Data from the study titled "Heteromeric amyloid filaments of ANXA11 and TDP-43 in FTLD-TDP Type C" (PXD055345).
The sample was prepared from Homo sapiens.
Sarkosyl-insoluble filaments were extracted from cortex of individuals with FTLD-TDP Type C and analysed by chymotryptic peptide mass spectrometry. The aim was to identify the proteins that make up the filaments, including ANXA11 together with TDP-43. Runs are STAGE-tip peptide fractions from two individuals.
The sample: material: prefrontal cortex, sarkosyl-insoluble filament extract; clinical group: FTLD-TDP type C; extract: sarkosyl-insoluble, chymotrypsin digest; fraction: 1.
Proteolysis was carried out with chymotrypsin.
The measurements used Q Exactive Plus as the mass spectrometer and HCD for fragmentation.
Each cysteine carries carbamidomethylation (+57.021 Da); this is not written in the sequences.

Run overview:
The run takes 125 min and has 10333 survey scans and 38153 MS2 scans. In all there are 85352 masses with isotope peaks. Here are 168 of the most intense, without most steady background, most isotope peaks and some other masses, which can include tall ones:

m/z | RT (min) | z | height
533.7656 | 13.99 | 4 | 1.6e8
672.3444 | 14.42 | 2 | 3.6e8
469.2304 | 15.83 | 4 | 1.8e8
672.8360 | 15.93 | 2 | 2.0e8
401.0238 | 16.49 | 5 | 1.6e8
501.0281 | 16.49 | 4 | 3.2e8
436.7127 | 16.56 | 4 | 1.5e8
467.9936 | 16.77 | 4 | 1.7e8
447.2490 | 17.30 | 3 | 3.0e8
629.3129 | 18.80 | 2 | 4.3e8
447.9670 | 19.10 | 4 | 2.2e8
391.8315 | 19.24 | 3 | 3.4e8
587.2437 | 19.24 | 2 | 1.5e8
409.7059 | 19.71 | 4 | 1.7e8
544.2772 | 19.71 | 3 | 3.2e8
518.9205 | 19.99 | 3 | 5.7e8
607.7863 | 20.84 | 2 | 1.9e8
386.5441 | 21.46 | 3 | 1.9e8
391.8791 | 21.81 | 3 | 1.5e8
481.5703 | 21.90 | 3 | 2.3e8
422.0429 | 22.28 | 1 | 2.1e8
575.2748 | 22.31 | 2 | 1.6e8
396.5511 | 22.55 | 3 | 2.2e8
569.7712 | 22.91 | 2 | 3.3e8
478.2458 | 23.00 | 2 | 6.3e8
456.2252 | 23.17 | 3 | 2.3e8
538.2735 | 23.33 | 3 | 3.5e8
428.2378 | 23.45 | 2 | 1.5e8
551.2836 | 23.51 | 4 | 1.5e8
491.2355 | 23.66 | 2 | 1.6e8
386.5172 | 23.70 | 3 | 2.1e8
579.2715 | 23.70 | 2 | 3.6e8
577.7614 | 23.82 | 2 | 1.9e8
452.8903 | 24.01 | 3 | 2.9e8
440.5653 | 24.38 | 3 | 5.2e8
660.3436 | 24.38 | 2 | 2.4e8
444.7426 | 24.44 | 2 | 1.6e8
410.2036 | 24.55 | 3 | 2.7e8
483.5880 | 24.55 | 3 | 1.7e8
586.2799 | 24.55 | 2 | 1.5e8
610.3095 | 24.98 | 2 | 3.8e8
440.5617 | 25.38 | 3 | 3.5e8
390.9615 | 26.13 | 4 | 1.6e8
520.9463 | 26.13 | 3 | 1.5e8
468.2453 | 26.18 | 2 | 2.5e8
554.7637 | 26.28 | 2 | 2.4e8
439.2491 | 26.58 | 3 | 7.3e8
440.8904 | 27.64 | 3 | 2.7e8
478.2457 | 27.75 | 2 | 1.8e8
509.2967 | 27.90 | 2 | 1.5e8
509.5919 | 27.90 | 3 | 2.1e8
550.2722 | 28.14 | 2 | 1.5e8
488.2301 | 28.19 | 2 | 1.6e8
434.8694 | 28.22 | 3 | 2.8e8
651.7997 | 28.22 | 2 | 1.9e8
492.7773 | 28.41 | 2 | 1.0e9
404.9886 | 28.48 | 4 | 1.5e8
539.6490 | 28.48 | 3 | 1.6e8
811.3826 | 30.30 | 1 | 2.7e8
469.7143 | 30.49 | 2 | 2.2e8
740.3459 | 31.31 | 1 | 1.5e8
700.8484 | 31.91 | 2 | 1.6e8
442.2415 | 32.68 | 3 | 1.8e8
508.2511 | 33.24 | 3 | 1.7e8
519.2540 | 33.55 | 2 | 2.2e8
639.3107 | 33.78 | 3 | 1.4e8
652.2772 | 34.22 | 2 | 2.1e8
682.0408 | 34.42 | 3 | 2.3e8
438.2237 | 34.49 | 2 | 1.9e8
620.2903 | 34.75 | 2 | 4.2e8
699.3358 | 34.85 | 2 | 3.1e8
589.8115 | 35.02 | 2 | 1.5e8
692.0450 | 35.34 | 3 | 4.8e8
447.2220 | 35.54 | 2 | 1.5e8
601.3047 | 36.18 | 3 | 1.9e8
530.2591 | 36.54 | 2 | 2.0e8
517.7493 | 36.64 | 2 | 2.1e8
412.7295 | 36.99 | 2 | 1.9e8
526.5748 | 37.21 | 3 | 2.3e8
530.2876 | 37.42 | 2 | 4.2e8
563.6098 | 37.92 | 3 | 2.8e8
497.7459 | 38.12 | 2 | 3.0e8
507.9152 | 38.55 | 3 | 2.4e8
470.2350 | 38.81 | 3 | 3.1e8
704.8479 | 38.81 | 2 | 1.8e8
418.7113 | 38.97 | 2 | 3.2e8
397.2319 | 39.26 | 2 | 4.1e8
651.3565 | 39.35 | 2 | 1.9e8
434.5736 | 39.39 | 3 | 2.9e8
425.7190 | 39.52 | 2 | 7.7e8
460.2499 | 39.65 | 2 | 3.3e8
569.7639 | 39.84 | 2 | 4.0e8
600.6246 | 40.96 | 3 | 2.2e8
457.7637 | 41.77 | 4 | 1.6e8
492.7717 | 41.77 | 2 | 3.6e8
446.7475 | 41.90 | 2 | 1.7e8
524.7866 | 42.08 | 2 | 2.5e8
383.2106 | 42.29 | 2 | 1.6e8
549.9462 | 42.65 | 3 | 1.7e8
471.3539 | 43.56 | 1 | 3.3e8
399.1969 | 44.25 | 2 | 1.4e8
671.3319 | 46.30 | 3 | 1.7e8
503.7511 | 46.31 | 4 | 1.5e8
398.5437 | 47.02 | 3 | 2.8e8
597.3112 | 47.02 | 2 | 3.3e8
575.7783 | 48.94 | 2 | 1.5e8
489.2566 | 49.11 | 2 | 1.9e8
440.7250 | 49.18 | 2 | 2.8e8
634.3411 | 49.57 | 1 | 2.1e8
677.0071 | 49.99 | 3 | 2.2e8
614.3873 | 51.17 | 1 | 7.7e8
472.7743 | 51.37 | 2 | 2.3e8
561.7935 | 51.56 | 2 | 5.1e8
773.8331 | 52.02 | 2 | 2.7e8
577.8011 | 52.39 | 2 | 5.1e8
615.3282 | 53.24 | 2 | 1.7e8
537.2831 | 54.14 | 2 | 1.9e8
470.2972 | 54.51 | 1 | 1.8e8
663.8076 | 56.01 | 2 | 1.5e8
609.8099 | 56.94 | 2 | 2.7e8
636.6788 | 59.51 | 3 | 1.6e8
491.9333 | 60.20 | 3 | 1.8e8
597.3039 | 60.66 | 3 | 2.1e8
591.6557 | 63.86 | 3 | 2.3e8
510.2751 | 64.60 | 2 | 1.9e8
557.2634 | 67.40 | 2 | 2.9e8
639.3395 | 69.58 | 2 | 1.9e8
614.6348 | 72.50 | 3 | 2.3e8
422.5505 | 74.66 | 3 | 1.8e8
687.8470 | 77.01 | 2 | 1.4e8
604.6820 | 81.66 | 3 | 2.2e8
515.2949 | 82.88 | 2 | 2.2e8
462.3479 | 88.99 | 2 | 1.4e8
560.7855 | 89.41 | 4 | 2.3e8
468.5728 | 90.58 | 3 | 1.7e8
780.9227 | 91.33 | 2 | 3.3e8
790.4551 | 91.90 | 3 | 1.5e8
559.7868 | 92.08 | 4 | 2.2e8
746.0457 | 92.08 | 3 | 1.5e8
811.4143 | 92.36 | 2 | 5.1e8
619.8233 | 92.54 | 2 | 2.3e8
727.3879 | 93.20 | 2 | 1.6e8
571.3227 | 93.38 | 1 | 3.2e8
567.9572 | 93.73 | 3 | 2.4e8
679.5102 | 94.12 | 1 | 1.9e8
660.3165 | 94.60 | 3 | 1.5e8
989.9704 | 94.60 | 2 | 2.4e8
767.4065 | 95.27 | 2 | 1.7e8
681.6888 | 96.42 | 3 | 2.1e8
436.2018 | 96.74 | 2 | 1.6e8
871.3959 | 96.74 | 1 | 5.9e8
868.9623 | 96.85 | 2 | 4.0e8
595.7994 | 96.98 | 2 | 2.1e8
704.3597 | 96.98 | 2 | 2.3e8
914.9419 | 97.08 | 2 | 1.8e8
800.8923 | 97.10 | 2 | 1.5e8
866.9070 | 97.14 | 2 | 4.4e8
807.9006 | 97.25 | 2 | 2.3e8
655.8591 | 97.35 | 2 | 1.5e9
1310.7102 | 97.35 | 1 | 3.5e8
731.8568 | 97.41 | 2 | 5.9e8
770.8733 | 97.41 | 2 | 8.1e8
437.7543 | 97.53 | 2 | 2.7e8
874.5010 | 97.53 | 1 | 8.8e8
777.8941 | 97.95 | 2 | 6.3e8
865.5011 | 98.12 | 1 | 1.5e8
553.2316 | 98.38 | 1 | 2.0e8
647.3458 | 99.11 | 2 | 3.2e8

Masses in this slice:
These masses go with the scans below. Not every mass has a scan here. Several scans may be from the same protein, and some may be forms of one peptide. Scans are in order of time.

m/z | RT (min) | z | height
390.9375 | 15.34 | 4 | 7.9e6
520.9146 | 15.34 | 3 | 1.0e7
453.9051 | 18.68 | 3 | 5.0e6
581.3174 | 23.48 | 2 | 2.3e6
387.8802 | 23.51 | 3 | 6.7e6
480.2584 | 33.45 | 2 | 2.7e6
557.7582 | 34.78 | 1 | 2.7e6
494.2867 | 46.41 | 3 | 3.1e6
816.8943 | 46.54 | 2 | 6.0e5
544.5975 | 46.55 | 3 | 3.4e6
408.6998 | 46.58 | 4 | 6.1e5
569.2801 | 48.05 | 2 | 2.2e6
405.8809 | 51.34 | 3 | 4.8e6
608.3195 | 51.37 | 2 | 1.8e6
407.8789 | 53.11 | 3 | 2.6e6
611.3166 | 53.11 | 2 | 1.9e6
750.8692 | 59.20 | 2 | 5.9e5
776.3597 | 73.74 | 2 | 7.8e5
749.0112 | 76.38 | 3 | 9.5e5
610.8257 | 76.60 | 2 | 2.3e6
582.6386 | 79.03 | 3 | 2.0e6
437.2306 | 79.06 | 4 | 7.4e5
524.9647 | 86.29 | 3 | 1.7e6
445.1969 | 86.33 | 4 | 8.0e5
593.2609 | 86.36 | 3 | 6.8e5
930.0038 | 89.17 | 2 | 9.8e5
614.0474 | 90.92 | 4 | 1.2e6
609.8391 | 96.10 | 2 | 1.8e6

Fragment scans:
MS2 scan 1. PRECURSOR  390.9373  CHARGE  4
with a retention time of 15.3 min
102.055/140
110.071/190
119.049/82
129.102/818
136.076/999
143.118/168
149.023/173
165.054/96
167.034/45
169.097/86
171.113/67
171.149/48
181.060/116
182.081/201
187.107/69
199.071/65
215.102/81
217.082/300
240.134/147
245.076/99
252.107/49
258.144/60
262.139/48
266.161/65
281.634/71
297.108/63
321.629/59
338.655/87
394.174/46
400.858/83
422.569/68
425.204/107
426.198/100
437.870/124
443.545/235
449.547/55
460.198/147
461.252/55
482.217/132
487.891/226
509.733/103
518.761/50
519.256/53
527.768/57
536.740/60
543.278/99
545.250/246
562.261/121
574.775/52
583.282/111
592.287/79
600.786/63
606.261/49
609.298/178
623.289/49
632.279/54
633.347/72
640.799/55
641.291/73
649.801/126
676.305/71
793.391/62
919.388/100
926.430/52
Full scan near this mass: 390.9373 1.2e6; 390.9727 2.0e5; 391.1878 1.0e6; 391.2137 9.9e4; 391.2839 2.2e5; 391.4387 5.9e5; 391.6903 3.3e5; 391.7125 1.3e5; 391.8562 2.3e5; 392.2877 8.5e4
Interpretation: VDEKAVNENHKDY
Match probability: 0.99
Protein: Serine/threonine-protein phosphatase 2A activator (PTPA, Q15257)
Marked peaks: 102.055 imm. E | 110.071 imm. H | 136.076 imm. Y | 143.118 AV-CO internal | 171.113 AV internal | 182.081 y1 | 187.107 a2 | 215.102 b2 | 217.082 DE-CO internal | 240.134 EK-H2O internal | 245.076 DE internal | 252.107 NH internal | 258.144 EK internal | 266.161 HK internal | 281.634 y4 2+ | 297.108 y2 | 338.655 y5 2+ | 394.174 y6-H2O 2+ | 425.204 y3 | 449.547 y11 3+ | 460.198 y7 2+ | 487.891 y12 3+ | 509.733 y8 2+ | 536.740 y9-NH3 2+ | 543.278 b5 | 545.250 y9 2+ | 562.261 y4 | 600.786 y10-NH3 2+ | 609.298 y10 2+ | 676.305 y5 | 919.388 y7

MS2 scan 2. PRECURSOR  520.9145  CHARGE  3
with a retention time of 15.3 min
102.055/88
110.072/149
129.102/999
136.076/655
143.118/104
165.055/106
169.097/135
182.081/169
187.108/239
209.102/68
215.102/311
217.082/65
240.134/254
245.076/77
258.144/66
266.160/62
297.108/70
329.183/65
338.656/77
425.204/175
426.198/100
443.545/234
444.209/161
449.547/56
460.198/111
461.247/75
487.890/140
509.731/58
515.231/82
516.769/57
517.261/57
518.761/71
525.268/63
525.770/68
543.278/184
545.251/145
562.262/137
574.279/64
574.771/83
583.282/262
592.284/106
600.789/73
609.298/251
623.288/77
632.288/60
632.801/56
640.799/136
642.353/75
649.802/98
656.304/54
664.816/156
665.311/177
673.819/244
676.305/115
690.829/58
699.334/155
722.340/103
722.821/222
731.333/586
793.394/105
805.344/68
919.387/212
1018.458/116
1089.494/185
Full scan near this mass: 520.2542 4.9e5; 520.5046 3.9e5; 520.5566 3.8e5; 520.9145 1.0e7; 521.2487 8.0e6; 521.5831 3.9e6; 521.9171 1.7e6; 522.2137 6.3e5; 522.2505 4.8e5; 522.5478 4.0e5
The same neutral mass as scan 1, at another charge and at about the same time. Shared peaks include that scan's y5 2+, y7, y7 2+, y8 2+, y9 2+, y10 2+, y11 3+ and y12 3+.
Interpretation: VDEKAVNENHKDY
Match probability: 0.99
Protein: Serine/threonine-protein phosphatase 2A activator (PTPA, Q15257)
Marked peaks: 102.055 imm. E | 110.072 imm. H | 136.076 imm. Y | 182.081 y1 | 187.108 a2 | 215.102 b2 | 217.082 DE-CO internal | 240.134 EK-H2O internal | 245.076 DE internal | 258.144 EK internal | 266.160 HK internal | 297.108 y2 | 329.183 EKA internal | 338.656 y5 2+ | 425.204 y3 | 444.209 DEKA internal | 449.547 y11 3+ | 460.198 y7 2+ | 487.890 y12 3+ | 509.731 y8 2+ | 525.268 b5-H2O | 543.278 b5 | 545.251 y9 2+ | 562.262 y4 | 600.789 y10-NH3 2+ | 609.298 y10 2+ | 664.816 y11-H2O 2+ | 665.311 y11-NH3 2+ | 673.819 y11 2+ | 676.305 y5 | 722.821 y12-NH3 2+ | 731.333 y12 2+ | 805.344 y6 | 919.387 y7 | 1018.458 y8 | 1089.494 y9

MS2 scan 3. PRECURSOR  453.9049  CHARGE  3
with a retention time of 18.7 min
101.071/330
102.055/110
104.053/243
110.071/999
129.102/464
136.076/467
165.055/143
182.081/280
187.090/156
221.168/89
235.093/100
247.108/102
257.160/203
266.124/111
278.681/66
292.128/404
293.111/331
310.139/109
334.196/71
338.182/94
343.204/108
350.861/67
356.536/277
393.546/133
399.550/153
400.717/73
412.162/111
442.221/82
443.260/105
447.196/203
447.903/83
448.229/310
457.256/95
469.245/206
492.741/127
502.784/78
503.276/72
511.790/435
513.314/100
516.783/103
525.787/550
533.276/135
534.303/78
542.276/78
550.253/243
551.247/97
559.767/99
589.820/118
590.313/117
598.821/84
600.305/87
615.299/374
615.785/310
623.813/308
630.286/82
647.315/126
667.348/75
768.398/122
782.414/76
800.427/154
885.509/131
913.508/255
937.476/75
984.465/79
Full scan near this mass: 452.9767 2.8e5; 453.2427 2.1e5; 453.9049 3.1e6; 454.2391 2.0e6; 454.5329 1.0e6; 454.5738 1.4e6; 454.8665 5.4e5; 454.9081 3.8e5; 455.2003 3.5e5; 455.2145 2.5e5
Interpretation: LKRDAESIHQY
Match probability: 0.99
Protein: Puromycin-sensitive aminopeptidase (NPEPPS, P55786)
Marked peaks: 101.071 imm. Q | 102.055 imm. E | 110.071 imm. H | 136.076 imm. Y | 182.081 y1 | 257.160 b4 2+ | 266.124 HQ internal | 292.128 y2-H2O | 293.111 y2-NH3 | 310.139 y2 | 338.182 SIH internal | 400.717 b7 2+ | 447.196 y3 | 447.903 p-H2O 3+ | 448.229 p-NH3 3+ | 457.256 b8 2+ | 513.314 b4 | 516.783 b9-H2O 2+ | 525.787 b9 2+ | 551.247 y9-NH3 2+ | 559.767 y9 2+ | 589.820 b10 2+ | 615.299 y10-NH3 2+ | 623.813 y10 2+ | 630.286 y5-NH3 | 647.315 y5 | 782.414 b7-H2O | 800.427 b7 | 885.509 a8 | 913.508 b8

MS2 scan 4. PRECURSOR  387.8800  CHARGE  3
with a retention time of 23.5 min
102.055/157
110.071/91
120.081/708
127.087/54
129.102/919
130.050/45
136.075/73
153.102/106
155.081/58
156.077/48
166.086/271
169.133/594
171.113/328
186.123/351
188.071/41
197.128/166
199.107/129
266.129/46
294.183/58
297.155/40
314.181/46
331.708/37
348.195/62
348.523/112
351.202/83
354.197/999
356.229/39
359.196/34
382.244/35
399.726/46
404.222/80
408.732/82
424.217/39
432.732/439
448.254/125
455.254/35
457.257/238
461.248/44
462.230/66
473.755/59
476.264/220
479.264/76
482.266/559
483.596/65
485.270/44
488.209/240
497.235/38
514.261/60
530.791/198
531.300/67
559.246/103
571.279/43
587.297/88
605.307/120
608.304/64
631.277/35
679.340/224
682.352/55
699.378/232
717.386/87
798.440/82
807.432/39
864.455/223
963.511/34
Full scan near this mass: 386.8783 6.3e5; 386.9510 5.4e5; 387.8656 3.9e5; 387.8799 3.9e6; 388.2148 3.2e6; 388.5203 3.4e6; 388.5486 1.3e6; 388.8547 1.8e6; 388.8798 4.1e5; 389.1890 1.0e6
Interpretation: TPVGKAEQGKF
Match probability: 0.99
Protein: Puromycin-sensitive aminopeptidase (NPEPPS, P55786) (or a close relative)
Marked peaks: 102.055 imm. E | 120.081 imm. F | 166.086 y1 | 171.113 a2 | 199.107 b2 | 294.183 y2 | 314.181 QGK internal | 351.202 y3 | 354.197 y10 3+ | 356.229 VGKA internal | 382.244 PVGK internal | 404.222 y7 2+ | 424.217 y8-NH3 2+ | 432.732 y8 2+ | 461.248 y4-H2O | 462.230 y4-NH3 | 473.755 y9-NH3 2+ | 479.264 y4 | 482.266 y9 2+ | 530.791 y10 2+ | 608.304 y5 | 679.340 y6 | 807.432 y7 | 864.455 y8

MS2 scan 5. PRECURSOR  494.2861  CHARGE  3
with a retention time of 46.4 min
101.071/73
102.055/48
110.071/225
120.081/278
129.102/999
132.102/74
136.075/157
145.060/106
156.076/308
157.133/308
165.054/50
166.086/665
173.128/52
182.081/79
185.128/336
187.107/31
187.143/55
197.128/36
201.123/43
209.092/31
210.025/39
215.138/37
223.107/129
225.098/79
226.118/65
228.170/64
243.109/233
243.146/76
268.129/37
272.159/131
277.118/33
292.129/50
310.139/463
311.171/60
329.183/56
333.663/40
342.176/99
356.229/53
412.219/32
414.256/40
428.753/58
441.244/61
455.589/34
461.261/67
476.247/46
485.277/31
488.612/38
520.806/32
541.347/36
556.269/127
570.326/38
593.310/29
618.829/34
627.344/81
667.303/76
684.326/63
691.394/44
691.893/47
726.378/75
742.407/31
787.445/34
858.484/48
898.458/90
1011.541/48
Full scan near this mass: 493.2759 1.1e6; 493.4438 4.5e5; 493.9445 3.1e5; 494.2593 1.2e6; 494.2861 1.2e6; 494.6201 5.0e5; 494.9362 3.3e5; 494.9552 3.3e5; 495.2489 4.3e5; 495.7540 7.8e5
Interpretation: VKNKITLQDVVSH
Match probability: 0.99
Protein: Ras GTPase-activating-like protein IQGAP1 (IQGAP1, P46940)
Marked peaks: 101.071 imm. Q | 110.071 imm. H | 156.076 y1 | 225.098 y2-H2O | 228.170 b2 | 243.109 y2 | 333.663 y6-H2O 2+ | 342.176 y3 | 356.229 NKI internal | 441.244 y4 | 461.261 y12 3+ | 488.612 p-NH3 3+ | 520.806 b9 2+ | 556.269 y5 | 570.326 y10 2+ | 618.829 y11-NH3 2+ | 627.344 y11 2+ | 667.303 y6-NH3 | 684.326 y6 | 691.394 y12 2+ | 691.893 y12 2+ iso1 | 898.458 y8 | 1011.541 y9

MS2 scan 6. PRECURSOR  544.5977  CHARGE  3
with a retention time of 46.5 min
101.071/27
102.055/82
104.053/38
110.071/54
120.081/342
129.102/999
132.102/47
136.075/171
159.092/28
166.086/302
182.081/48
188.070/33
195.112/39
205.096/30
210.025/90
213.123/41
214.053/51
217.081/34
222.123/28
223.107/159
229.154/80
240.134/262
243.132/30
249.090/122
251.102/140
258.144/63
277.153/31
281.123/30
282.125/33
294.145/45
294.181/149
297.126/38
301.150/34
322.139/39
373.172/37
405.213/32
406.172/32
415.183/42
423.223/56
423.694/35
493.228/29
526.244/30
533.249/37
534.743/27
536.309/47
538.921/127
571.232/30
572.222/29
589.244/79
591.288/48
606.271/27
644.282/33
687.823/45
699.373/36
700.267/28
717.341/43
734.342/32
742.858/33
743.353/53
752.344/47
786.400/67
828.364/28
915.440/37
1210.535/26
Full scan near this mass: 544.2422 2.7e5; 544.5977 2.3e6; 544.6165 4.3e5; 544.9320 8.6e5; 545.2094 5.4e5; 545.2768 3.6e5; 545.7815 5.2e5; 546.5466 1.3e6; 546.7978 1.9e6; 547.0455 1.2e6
Interpretation: KEDSEKESYLEKF
Match probability: 0.99
Protein: Protein C3orf33 (C3orf33, Q6P1S2)
Marked peaks: 102.055 imm. E | 120.081 imm. F | 136.075 imm. Y | 166.086 y1 | 217.081 SE internal | 223.107 SY-CO internal | 240.134 b2-H2O | 243.132 LE internal | 251.102 SY internal | 258.144 b2 | 277.153 y2-NH3 | 294.181 y2 | 373.172 b3 | 405.213 y3-H2O | 415.183 b7-NH3 2+ | 423.223 y3 | 423.694 b7 2+ | 493.228 ESYL internal | 536.309 y4 | 538.921 p-NH3 3+ | 571.232 b5-H2O | 572.222 b5-NH3 | 589.244 b5 | 687.823 y11 2+ | 699.373 y5 | 717.341 b6 | 752.344 y12 2+ | 786.400 y6 | 828.364 b7-H2O | 915.440 y7

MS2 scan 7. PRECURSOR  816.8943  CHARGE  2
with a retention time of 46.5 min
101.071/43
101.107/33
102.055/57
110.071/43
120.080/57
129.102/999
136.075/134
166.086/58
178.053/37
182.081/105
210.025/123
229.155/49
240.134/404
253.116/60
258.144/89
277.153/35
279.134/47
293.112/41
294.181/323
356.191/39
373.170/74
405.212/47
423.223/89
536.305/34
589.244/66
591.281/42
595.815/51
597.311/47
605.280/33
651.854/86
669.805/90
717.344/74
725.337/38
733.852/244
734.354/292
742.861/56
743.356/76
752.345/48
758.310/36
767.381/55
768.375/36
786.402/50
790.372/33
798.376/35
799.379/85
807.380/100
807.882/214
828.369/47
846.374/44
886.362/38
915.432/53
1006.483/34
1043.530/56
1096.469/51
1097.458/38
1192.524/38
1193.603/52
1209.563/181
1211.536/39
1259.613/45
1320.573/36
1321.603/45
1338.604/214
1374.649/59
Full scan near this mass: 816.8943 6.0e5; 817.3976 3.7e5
Interpretation: KEDSEKESYLEKF picked at isotope +1
Match probability: 0.99
Protein: Protein C3orf33 (C3orf33, Q6P1S2)
Marked peaks: 101.107 a1 | 102.055 imm. E | 120.080 imm. F | 136.075 imm. Y | 166.086 y1 | 240.134 b2-H2O | 258.144 b2 | 277.153 y2-NH3 | 294.181 y2 | 373.170 b3 | 405.212 y3-H2O | 423.223 y3 | 536.305 y4 | 589.244 b5 | 605.280 b10 2+ | 669.805 b11 2+ | 717.344 b6 | 725.337 b12-NH3 2+ | 733.852 b12 2+ | 734.354 b12 2+ iso1 | 752.345 y12 2+ | 786.402 y6 | 807.380 p-H2O 2+ | 807.882 p-NH3 2+ | 828.369 b7-H2O | 846.374 b7 | 915.432 y7 | 1043.530 y8 | 1096.469 b9 | 1192.524 b10-NH3 | 1209.563 b10 | 1259.613 y10 | 1338.604 b11 | 1374.649 y11

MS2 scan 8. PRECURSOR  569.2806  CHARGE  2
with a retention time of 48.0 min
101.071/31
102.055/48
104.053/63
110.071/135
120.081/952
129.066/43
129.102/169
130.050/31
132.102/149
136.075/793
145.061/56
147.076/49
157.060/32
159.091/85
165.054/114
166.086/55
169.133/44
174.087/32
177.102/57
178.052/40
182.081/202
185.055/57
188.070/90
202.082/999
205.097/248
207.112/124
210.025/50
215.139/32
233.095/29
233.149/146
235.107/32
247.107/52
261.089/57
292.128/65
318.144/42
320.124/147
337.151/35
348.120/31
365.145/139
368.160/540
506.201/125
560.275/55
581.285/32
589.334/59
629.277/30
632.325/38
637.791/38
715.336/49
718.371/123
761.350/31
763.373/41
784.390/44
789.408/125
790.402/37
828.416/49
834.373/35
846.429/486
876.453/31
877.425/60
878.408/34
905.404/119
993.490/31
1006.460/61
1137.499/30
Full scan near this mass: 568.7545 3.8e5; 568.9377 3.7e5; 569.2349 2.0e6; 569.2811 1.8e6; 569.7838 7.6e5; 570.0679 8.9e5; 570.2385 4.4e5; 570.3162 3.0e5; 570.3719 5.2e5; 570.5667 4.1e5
Interpretation: SGFGAEREATL
Match probability: 0.99
Protein: Acyl-CoA dehydrogenase family member 11 (ACAD11, Q709F0)
Marked peaks: 102.055 imm. E | 120.081 imm. F | 132.102 y1 | 145.061 b2 | 215.139 y2-H2O | 233.149 y2 | 292.128 b3 | 560.275 p-H2O 2+ | 589.334 y5 | 718.371 y6 | 789.408 y7 | 828.416 y8-H2O | 834.373 b8 | 846.429 y8 | 905.404 b9 | 993.490 y9 | 1006.460 b10

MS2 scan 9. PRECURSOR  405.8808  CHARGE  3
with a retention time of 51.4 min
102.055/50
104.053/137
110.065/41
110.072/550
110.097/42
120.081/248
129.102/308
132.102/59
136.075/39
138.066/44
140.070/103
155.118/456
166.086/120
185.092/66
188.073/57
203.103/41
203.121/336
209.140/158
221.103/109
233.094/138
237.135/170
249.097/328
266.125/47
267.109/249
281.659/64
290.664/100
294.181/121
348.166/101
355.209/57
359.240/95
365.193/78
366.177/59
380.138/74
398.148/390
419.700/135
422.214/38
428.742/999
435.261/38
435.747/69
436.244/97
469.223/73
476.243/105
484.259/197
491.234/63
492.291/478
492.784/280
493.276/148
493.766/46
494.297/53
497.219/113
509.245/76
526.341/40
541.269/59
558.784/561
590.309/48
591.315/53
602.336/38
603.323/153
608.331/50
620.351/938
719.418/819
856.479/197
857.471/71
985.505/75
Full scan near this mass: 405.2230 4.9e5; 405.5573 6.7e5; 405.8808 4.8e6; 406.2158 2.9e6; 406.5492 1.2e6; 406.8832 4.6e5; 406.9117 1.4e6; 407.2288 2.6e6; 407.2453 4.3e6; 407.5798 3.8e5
Interpretation: VMEHVQGRIF
Match probability: 0.99
Protein: Acyl-CoA dehydrogenase family member 11 (ACAD11, Q709F0)
Marked peaks: 102.055 imm. E | 104.053 imm. M | 110.072 imm. H | 120.081 imm. F | 166.086 y1 | 203.121 a2 | 209.140 HV-CO internal | 237.135 HV internal | 249.097 EH-H2O internal | 267.109 EH internal | 348.166 EHV-H2O internal | 365.193 HVQ internal | 366.177 EHV internal | 380.138 MEH-H2O internal | 398.148 MEH internal | 422.214 HVQG internal | 428.742 y7 2+ | 469.223 a4 | 484.259 y8-H2O 2+ | 492.291 y4 | 497.219 b4 | 558.784 y9 2+ | 603.323 y5-NH3 | 620.351 y5 | 719.418 y6 | 856.479 y7

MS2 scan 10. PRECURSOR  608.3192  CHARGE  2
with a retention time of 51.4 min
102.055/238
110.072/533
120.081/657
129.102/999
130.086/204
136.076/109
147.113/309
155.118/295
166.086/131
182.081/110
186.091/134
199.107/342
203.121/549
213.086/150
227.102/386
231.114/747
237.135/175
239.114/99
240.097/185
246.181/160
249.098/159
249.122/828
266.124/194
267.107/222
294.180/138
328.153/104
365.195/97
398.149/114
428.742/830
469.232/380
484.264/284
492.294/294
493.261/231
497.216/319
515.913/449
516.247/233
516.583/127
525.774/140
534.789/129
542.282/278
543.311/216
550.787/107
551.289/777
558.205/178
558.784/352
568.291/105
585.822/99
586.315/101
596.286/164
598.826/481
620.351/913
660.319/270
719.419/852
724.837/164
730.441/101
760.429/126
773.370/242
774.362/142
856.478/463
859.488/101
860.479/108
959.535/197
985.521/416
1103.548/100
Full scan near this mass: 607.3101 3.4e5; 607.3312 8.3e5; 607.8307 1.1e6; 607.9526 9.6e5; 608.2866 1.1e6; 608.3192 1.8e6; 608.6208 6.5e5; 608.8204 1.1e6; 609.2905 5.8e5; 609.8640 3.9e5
Same neutral mass as scan 9, in a different charge state and at about the same time. The peaks in common include that scan's b4, y1, y4, y5, y6, y7, y7 2+ and y9 2+.
Interpretation: VMEHVQGRIF
Match probability: 0.99
Protein: Acyl-CoA dehydrogenase family member 11 (ACAD11, Q709F0)
Marked peaks: 102.055 imm. E | 110.072 imm. H | 120.081 imm. F | 166.086 y1 | 203.121 a2 | 231.114 b2 | 237.135 HV internal | 239.114 EH-CO internal | 249.098 EH-H2O internal | 267.107 EH internal | 365.195 HVQ internal | 398.149 MEH internal | 428.742 y7 2+ | 469.232 b8 2+ | 492.294 y4 | 493.261 y8 2+ | 497.216 b4 | 525.774 b9 2+ | 558.784 y9 2+ | 568.291 a5 | 596.286 b5 | 620.351 y5 | 719.419 y6 | 856.478 y7 | 985.521 y8

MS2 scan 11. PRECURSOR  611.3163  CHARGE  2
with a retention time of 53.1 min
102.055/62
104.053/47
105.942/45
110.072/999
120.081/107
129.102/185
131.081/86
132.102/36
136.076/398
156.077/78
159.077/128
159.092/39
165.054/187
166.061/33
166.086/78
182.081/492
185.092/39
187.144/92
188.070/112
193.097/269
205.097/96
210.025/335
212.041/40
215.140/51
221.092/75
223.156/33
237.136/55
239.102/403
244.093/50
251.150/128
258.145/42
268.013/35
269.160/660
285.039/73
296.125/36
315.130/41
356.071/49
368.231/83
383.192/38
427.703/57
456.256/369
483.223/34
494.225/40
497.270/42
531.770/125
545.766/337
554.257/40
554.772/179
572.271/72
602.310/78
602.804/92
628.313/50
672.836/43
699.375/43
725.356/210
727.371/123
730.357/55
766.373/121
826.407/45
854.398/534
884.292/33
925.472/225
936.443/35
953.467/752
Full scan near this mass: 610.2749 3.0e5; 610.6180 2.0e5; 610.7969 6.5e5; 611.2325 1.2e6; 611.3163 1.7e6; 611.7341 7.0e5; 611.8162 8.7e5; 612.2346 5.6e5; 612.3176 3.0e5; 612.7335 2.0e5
Interpretation: RLADGPDEVHL
Match probability: 0.99
Protein: Acyl-CoA dehydrogenase family member 11 (ACAD11, Q709F0)
Marked peaks: 102.055 imm. E | 110.072 imm. H | 132.102 y1 | 237.136 VH internal | 244.093 ADG internal | 251.150 y2-H2O | 269.160 y2 | 368.231 y3 | 427.703 b8 2+ | 456.256 b4 | 497.270 y4 | 545.766 b10 2+ | 602.310 p-H2O 2+ | 602.804 p-NH3 2+ | 725.356 b7 | 766.373 y7 | 826.407 a8 | 854.398 b8 | 925.472 a9 | 936.443 b9-NH3 | 953.467 b9

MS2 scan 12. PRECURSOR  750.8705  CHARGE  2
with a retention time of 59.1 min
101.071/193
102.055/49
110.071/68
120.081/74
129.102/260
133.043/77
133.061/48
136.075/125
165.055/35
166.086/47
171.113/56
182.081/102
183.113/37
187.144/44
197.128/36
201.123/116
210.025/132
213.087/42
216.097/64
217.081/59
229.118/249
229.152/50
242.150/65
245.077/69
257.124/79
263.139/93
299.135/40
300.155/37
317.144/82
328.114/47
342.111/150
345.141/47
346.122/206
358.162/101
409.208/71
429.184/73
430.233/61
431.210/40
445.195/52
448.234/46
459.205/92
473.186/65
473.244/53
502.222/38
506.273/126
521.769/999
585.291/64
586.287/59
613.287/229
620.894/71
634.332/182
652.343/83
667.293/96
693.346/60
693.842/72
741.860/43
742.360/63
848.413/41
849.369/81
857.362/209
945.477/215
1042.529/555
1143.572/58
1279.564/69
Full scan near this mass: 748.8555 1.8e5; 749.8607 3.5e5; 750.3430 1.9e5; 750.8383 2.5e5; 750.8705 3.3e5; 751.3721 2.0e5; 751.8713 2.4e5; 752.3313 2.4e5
Interpretation: IDETPPVDQPSRF
Match probability: 0.99
Protein: Serine/threonine-protein phosphatase 2A activator (PTPA, Q15257)
Marked peaks: 101.071 imm. Q | 102.055 imm. E | 120.081 imm. F | 166.086 y1 | 197.128 PV internal | 201.123 a2 | 217.081 DE-CO internal | 229.118 b2 | 245.077 DE internal | 328.114 DET-H2O internal | 346.122 DET internal | 358.162 b3 | 409.208 PPVD internal | 431.210 a4 | 459.205 b4 | 473.244 y8 2+ | 506.273 y4 | 521.769 y9 2+ | 634.332 y5 | 741.860 p-H2O 2+ | 742.360 p-NH3 2+ | 848.413 y7 | 945.477 y8 | 1042.529 y9 | 1143.572 y10

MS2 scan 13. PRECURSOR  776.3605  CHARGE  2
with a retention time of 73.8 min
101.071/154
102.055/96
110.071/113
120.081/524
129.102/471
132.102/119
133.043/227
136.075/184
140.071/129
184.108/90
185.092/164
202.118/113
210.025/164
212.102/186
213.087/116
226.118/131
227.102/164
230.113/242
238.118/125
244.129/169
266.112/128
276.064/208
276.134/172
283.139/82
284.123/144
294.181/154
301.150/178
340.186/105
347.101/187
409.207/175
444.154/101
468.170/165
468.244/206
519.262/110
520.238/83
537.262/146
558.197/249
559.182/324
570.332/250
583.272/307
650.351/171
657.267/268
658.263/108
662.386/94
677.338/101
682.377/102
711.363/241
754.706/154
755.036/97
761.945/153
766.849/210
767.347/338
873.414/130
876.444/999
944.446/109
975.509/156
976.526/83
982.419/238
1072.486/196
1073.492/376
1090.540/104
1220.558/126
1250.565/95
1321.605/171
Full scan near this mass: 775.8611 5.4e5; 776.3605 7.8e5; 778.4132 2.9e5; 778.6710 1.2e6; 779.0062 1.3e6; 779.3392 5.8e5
Interpretation: QTACDVPELQDKF picked at isotope +1
Match probability: 0.99
Protein: Ras GTPase-activating-like protein IQGAP1 (IQGAP1, P46940)
Marked peaks: 101.071 a1 | 102.055 imm. E | 120.081 imm. F | 133.043 imm. C(cam) | 202.118 a2 | 212.102 b2-H2O | 213.087 b2-NH3 | 227.102 PE internal | 230.113 b2 | 244.129 DK internal | 276.064 CD internal | 283.139 b3-H2O | 284.123 b3-NH3 | 294.181 y2 | 301.150 b3 | 340.186 PEL internal | 347.101 ACD internal | 409.207 y3 | 444.154 b4-NH3 | 468.244 PELQ internal | 520.238 y4-NH3 | 537.262 y4 | 558.197 b5-H2O | 559.182 b5-NH3 | 583.272 PELQD internal | 650.351 y5 | 657.267 b6-H2O | 711.363 PELQDK internal | 766.849 p-H2O 2+ | 767.347 p-NH3 2+ | 876.444 y7 | 975.509 y8 | 1090.540 y9 | 1250.565 y10 | 1321.605 y11

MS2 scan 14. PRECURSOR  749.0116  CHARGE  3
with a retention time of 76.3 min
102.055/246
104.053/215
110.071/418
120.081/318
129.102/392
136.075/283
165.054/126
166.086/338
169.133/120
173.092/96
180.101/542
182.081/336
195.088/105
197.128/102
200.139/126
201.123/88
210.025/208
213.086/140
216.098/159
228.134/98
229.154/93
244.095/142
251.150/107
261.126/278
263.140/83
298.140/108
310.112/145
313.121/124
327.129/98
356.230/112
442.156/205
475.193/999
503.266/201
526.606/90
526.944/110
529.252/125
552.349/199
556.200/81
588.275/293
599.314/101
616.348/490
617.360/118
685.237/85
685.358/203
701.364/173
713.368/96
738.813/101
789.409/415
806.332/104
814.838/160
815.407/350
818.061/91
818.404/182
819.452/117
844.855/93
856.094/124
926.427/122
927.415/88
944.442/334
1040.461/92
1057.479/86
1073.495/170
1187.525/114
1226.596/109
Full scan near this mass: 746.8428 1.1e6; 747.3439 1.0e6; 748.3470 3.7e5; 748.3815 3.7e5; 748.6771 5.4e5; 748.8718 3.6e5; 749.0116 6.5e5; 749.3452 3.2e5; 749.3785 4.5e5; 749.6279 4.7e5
Interpretation: LM(+15.99)KNLPDNDNEENLIHGDF picked at isotope +1
Match probability: 0.99
Protein: Acyl-CoA dehydrogenase family member 11 (ACAD11, Q709F0)
Marked peaks: 102.055 imm. E | 104.053 imm. M | 110.071 imm. H | 120.081 imm. F | 166.086 y1 | 195.088 HG internal | 197.128 b2-CH4SO | 200.139 NL-CO internal | 213.086 PD internal | 228.134 NL internal | 251.150 IH internal | 261.126 b2 | 310.112 HGD internal | 327.129 PDN internal | 356.230 KNL internal | 442.156 PDND internal | 475.193 y4 | 503.266 b4 | 529.252 b9 2+ | 552.349 b5-CH4SO | 556.200 PDNDN internal | 588.275 y5 | 599.314 b5-NH3 | 616.348 b5 | 685.237 PDNDNE internal | 701.364 y6 | 806.332 y14-NH3 2+ | 814.838 y14 2+ | 815.407 y7 | 926.427 y8-H2O | 927.415 y8-NH3 | 944.442 y8 | 1040.461 b9-NH3 | 1057.479 b9 | 1073.495 y9 | 1187.525 y10

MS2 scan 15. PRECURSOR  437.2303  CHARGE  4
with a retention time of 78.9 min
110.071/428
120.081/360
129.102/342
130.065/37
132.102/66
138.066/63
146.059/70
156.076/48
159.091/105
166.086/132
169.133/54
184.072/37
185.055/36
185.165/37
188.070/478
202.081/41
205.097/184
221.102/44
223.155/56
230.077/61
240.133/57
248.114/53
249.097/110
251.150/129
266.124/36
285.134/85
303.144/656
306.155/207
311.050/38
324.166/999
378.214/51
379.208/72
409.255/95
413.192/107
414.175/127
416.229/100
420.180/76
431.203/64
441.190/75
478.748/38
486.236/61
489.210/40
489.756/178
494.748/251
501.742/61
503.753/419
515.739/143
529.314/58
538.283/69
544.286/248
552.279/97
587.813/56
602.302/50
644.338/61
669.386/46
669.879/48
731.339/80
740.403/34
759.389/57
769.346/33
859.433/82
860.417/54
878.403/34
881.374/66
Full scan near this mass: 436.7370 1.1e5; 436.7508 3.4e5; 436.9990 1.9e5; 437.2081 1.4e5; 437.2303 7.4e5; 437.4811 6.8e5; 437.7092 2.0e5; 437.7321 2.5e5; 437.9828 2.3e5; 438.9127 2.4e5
Interpretation: KAECLEKFPVIQHF
Match probability: 0.99
Protein: Serine/threonine-protein phosphatase 2A activator (PTPA, Q15257)
Marked peaks: 110.071 imm. H | 120.081 imm. F | 166.086 y1 | 285.134 y2-H2O | 303.144 y2 | 379.208 IQH internal | 413.192 y3-H2O | 414.175 y3-NH3 | 431.203 y3 | 489.210 b4 | 494.748 b8-H2O 2+ | 503.753 b8 2+ | 544.286 y4 | 552.279 b9 2+ | 602.302 b5 | 731.339 b6 | 740.403 y6 | 859.433 b7

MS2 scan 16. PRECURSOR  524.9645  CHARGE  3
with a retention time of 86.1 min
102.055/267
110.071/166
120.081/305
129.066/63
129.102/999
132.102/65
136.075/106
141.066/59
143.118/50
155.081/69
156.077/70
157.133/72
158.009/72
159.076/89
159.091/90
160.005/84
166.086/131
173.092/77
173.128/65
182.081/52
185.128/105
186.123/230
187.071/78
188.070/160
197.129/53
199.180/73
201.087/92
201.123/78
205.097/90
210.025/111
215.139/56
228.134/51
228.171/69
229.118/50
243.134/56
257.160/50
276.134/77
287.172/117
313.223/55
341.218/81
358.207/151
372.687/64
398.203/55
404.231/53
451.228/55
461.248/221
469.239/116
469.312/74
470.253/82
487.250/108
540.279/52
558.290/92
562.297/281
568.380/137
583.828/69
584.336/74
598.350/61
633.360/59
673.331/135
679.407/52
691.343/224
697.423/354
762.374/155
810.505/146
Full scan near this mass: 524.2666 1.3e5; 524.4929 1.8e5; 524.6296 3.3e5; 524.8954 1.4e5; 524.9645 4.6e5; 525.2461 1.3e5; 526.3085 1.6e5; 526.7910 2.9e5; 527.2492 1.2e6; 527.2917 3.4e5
Interpretation: VKLAGVELAETGKAW picked at isotope +1
Match probability: 0.99
Protein: Protein C3orf33 (C3orf33, Q6P1S2)
Marked peaks: 102.055 imm. E | 159.091 imm. W | 205.097 y1 | 228.134 AGV internal | 228.171 b2 | 257.160 GKA internal | 276.134 y2 | 287.172 TGK internal | 313.223 KLA internal | 341.218 LAGV internal | 358.207 TGKA internal | 372.687 y7-H2O 2+ | 404.231 y3 | 461.248 y4 | 469.312 b5 | 562.297 y5 | 568.380 b6 | 673.331 y6-H2O | 679.407 b7-H2O | 691.343 y6 | 697.423 b7 | 762.374 y7 | 810.505 b8

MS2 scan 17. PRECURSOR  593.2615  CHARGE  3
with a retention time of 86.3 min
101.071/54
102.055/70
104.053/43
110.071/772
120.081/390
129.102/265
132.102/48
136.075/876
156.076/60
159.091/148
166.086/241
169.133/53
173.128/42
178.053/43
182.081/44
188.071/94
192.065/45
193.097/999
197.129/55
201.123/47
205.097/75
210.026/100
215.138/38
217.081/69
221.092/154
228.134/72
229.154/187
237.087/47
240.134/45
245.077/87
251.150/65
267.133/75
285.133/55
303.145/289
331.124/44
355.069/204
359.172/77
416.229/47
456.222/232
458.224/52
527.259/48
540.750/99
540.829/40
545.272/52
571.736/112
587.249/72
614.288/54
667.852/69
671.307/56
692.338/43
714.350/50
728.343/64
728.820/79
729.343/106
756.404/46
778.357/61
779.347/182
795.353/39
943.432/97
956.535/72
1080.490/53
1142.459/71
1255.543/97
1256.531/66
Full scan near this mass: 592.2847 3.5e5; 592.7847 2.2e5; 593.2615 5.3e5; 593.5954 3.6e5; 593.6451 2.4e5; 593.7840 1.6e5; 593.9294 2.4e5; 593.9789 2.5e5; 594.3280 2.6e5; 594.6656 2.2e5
Interpretation: GYTDNFHGGHFEIHF
Match probability: 0.99
Protein: Acyl-CoA dehydrogenase family member 11 (ACAD11, Q709F0)
Marked peaks: 102.055 imm. E | 110.071 imm. H | 120.081 imm. F | 136.075 imm. Y | 166.086 y1 | 193.097 a2 | 217.081 TD internal | 221.092 b2 | 251.150 IH internal | 285.133 y2-H2O | 303.145 y2 | 331.124 TDN internal | 416.229 y3 | 527.259 y4-H2O | 540.750 y9 2+ | 545.272 y4 | 587.249 p-H2O 3+ | 614.288 y10 2+ | 671.307 y11 2+ | 692.338 y5 | 728.820 y12 2+ | 779.347 y13 2+ | 943.432 y8 | 1080.490 y9

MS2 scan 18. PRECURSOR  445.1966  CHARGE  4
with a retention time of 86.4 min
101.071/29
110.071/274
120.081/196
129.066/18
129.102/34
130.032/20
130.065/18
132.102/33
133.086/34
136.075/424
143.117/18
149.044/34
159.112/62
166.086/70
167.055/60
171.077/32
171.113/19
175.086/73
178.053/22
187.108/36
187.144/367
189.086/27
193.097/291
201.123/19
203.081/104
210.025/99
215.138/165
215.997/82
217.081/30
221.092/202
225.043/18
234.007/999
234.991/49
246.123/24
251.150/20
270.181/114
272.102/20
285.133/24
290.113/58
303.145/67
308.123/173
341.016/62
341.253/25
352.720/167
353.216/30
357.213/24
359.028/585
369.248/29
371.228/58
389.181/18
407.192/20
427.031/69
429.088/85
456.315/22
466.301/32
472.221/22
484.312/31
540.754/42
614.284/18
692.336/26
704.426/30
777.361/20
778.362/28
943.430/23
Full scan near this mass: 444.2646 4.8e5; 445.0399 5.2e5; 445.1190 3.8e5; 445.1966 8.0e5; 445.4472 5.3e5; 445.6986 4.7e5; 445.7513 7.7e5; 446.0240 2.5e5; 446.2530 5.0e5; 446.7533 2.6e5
Same neutral mass as scan 17, at another charge and at about the same time. The peaks in common include scan 17's b2, y1, y2, y5, y8, y9 2+ and y10 2+.
Interpretation: GYTDNFHGGHFEIHF
Match probability: 0.99
Protein: Acyl-CoA dehydrogenase family member 11 (ACAD11, Q709F0)
Marked peaks: 110.071 imm. H | 120.081 imm. F | 136.075 imm. Y | 166.086 y1 | 193.097 a2 | 203.081 b2-H2O | 221.092 b2 | 285.133 y2-H2O | 303.145 y2 | 472.221 y8 2+ | 540.754 y9 2+ | 614.284 y10 2+ | 692.336 y5 | 943.430 y8

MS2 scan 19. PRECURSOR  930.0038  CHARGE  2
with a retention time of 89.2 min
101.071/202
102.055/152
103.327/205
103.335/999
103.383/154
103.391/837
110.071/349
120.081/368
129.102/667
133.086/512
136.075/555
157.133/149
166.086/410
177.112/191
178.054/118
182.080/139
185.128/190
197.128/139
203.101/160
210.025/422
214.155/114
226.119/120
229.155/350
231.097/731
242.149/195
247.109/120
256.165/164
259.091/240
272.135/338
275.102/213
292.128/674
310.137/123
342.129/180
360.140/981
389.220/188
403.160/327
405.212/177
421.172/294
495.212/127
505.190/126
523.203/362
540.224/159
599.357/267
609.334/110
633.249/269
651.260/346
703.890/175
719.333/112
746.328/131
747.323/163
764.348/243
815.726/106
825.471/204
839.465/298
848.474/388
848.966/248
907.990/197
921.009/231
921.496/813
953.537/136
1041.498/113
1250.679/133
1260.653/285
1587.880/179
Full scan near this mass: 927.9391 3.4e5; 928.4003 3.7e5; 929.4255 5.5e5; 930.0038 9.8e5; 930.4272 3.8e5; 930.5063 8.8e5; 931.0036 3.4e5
Interpretation: RDLTIPGLSPAERSAIY
Match probability: 0.90
Protein: Acyl-CoA dehydrogenase family member 11 (ACAD11, Q709F0)
Marked peaks: 102.055 imm. E | 136.075 imm. Y | 182.080 y1 | 272.135 b2 | 599.357 b5 | 609.334 y5 | 703.890 b13 2+ | 839.465 b16 2+ | 921.009 p-H2O 2+ | 921.496 p-NH3 2+ | 953.537 b9 | 1250.679 b12 | 1260.653 y12 | 1587.880 y15

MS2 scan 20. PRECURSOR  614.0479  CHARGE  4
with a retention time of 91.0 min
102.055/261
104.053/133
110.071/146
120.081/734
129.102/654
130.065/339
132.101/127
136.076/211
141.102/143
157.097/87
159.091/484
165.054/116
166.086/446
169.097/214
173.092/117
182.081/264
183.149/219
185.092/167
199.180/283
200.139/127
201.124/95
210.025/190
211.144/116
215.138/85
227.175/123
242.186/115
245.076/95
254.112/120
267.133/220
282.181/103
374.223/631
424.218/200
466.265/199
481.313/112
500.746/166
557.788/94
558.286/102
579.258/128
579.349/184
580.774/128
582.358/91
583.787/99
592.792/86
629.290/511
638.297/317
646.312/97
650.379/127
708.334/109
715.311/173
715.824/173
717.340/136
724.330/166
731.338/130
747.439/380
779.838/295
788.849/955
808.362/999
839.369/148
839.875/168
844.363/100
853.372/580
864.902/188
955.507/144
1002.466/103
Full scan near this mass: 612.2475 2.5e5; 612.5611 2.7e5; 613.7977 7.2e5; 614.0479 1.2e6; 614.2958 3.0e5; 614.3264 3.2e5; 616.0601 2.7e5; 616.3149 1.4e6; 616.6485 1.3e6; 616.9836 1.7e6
Interpretation: EATDARRAFPCWDEPAIKATF picked at isotope +1
Match probability: 0.99
Protein: Puromycin-sensitive aminopeptidase (NPEPPS, P55786)
Marked peaks: 102.055 a1 | 120.081 imm. F | 141.102 PA-CO internal | 159.091 imm. W | 166.086 y1 | 169.097 PA internal | 173.092 a2 | 200.139 KA internal | 242.186 IK internal | 245.076 DE internal | 267.133 y2 | 282.181 PAI internal | 374.223 y7 2+ | 466.265 y4 | 481.313 PAIKA internal | 500.746 b9-H2O 2+ | 558.286 b10 2+ | 579.349 y5 | 582.358 PAIKAT internal | 629.290 b11-H2O 2+ | 638.297 b11 2+ | 731.338 b12 2+ | 747.439 y7 | 779.838 b13-H2O 2+ | 788.849 b13 2+ | 844.363 b14-H2O 2+ | 853.372 b14 2+

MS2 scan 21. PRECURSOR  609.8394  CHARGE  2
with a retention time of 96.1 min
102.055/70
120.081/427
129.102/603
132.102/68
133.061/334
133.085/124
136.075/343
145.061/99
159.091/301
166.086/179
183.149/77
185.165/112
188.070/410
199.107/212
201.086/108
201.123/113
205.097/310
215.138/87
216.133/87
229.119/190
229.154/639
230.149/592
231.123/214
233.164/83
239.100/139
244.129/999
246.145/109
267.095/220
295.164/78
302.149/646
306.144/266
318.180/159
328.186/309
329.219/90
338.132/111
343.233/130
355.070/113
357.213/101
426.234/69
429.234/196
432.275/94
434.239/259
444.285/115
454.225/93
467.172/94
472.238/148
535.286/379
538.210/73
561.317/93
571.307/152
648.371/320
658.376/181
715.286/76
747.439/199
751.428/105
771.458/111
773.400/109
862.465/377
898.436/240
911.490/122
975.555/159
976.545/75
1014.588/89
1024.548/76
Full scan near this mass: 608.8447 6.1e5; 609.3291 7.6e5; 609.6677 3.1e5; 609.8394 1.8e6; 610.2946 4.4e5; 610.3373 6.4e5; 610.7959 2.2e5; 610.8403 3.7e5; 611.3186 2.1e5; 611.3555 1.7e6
Interpretation: SGVIDVITKTW
Match probability: 0.99
Protein: Solute carrier family 25 member 32 (SLC25A32, Q9H2D1)
Marked peaks: 145.061 b2 | 159.091 imm. W | 205.097 y1 | 216.133 a3 | 244.129 b3 | 306.144 y2 | 328.186 VID internal | 329.219 a4 | 343.233 ITK internal | 357.213 b4 | 429.234 DVIT internal | 434.239 y3 | 454.225 b5-H2O | 472.238 b5 | 535.286 y4 | 571.307 b6 | 648.371 y5 | 747.439 y6 | 862.465 y7 | 975.555 y8 | 1014.588 b10

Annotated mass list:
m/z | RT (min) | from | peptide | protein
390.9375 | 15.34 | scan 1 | VDEKAVNENHKDY | PTPA
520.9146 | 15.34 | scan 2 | VDEKAVNENHKDY | PTPA
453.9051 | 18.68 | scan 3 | LKRDAESIHQY | NPEPPS
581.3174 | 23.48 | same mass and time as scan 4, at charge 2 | TPVGKAEQGKF | NPEPPS (or a close relative)
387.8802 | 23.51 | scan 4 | TPVGKAEQGKF | NPEPPS (or a close relative)
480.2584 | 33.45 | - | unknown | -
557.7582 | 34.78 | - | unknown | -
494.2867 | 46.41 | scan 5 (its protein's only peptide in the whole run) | VKNKITLQDVVSH | IQGAP1 (rests on one peptide)
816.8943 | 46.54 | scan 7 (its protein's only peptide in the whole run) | KEDSEKESYLEKF picked at isotope +1 | C3orf33 (rests on one peptide)
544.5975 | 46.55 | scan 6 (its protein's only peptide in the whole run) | KEDSEKESYLEKF | C3orf33 (rests on one peptide)
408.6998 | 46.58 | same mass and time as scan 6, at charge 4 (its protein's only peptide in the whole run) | KEDSEKESYLEKF | C3orf33 (rests on one peptide)
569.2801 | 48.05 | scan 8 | SGFGAEREATL | ACAD11
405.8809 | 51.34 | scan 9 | VMEHVQGRIF | ACAD11
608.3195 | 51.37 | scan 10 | VMEHVQGRIF | ACAD11
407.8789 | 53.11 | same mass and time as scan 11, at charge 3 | RLADGPDEVHL | ACAD11
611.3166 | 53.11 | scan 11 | RLADGPDEVHL | ACAD11
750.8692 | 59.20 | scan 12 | IDETPPVDQPSRF | PTPA
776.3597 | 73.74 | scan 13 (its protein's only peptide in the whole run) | QTACDVPELQDKF picked at isotope +1 | IQGAP1 (rests on one peptide)
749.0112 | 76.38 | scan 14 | LM(+15.99)KNLPDNDNEENLIHGDF picked at isotope +1 | ACAD11
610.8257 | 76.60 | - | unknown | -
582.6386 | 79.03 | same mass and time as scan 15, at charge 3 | KAECLEKFPVIQHF | PTPA
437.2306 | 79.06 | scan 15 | KAECLEKFPVIQHF | PTPA
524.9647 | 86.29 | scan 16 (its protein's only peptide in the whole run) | VKLAGVELAETGKAW picked at isotope +1 | C3orf33 (rests on one peptide)
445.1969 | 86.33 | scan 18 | GYTDNFHGGHFEIHF | ACAD11
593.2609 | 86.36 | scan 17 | GYTDNFHGGHFEIHF | ACAD11
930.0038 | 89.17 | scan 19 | RDLTIPGLSPAERSAIY | ACAD11
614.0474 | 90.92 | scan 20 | EATDARRAFPCWDEPAIKATF picked at isotope +1 | NPEPPS
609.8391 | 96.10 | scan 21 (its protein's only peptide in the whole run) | SGVIDVITKTW | SLC25A32 (rests on one peptide)

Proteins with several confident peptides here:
- Scans 1, 2, 12 and 15: 3 peptides of Serine/threonine-protein phosphatase 2A activator (PTPA, Q15257). These scans cover residues 123-135, 274-286 and 331-344 of its 358 residues.
- Scans 3, 4 and 20: 3 peptides of Puromycin-sensitive aminopeptidase (NPEPPS, P55786). These scans cover residues 180-200, 270-280 and 898-908 of its 919 residues. 1 of the peptides could also come from a close relative.
- Scans 5 and 13: 2 peptides of Ras GTPase-activating-like protein IQGAP1 (IQGAP1, P46940). These scans cover residues 921-933 and 1267-1279 of its 1657 residues.
- Scans 6, 7 and 16: 2 peptides of Protein C3orf33 (C3orf33, Q6P1S2). These scans cover residues 116-130 and 217-229 of its 294 residues.
- Scans 8, 9, 10, 11, 14, 17, 18 and 19: 6 peptides of Acyl-CoA dehydrogenase family member 11 (ACAD11, Q709F0). These scans cover residues 34-44, 120-146, 205-223, 589-603 and 751-761 of its 780 residues.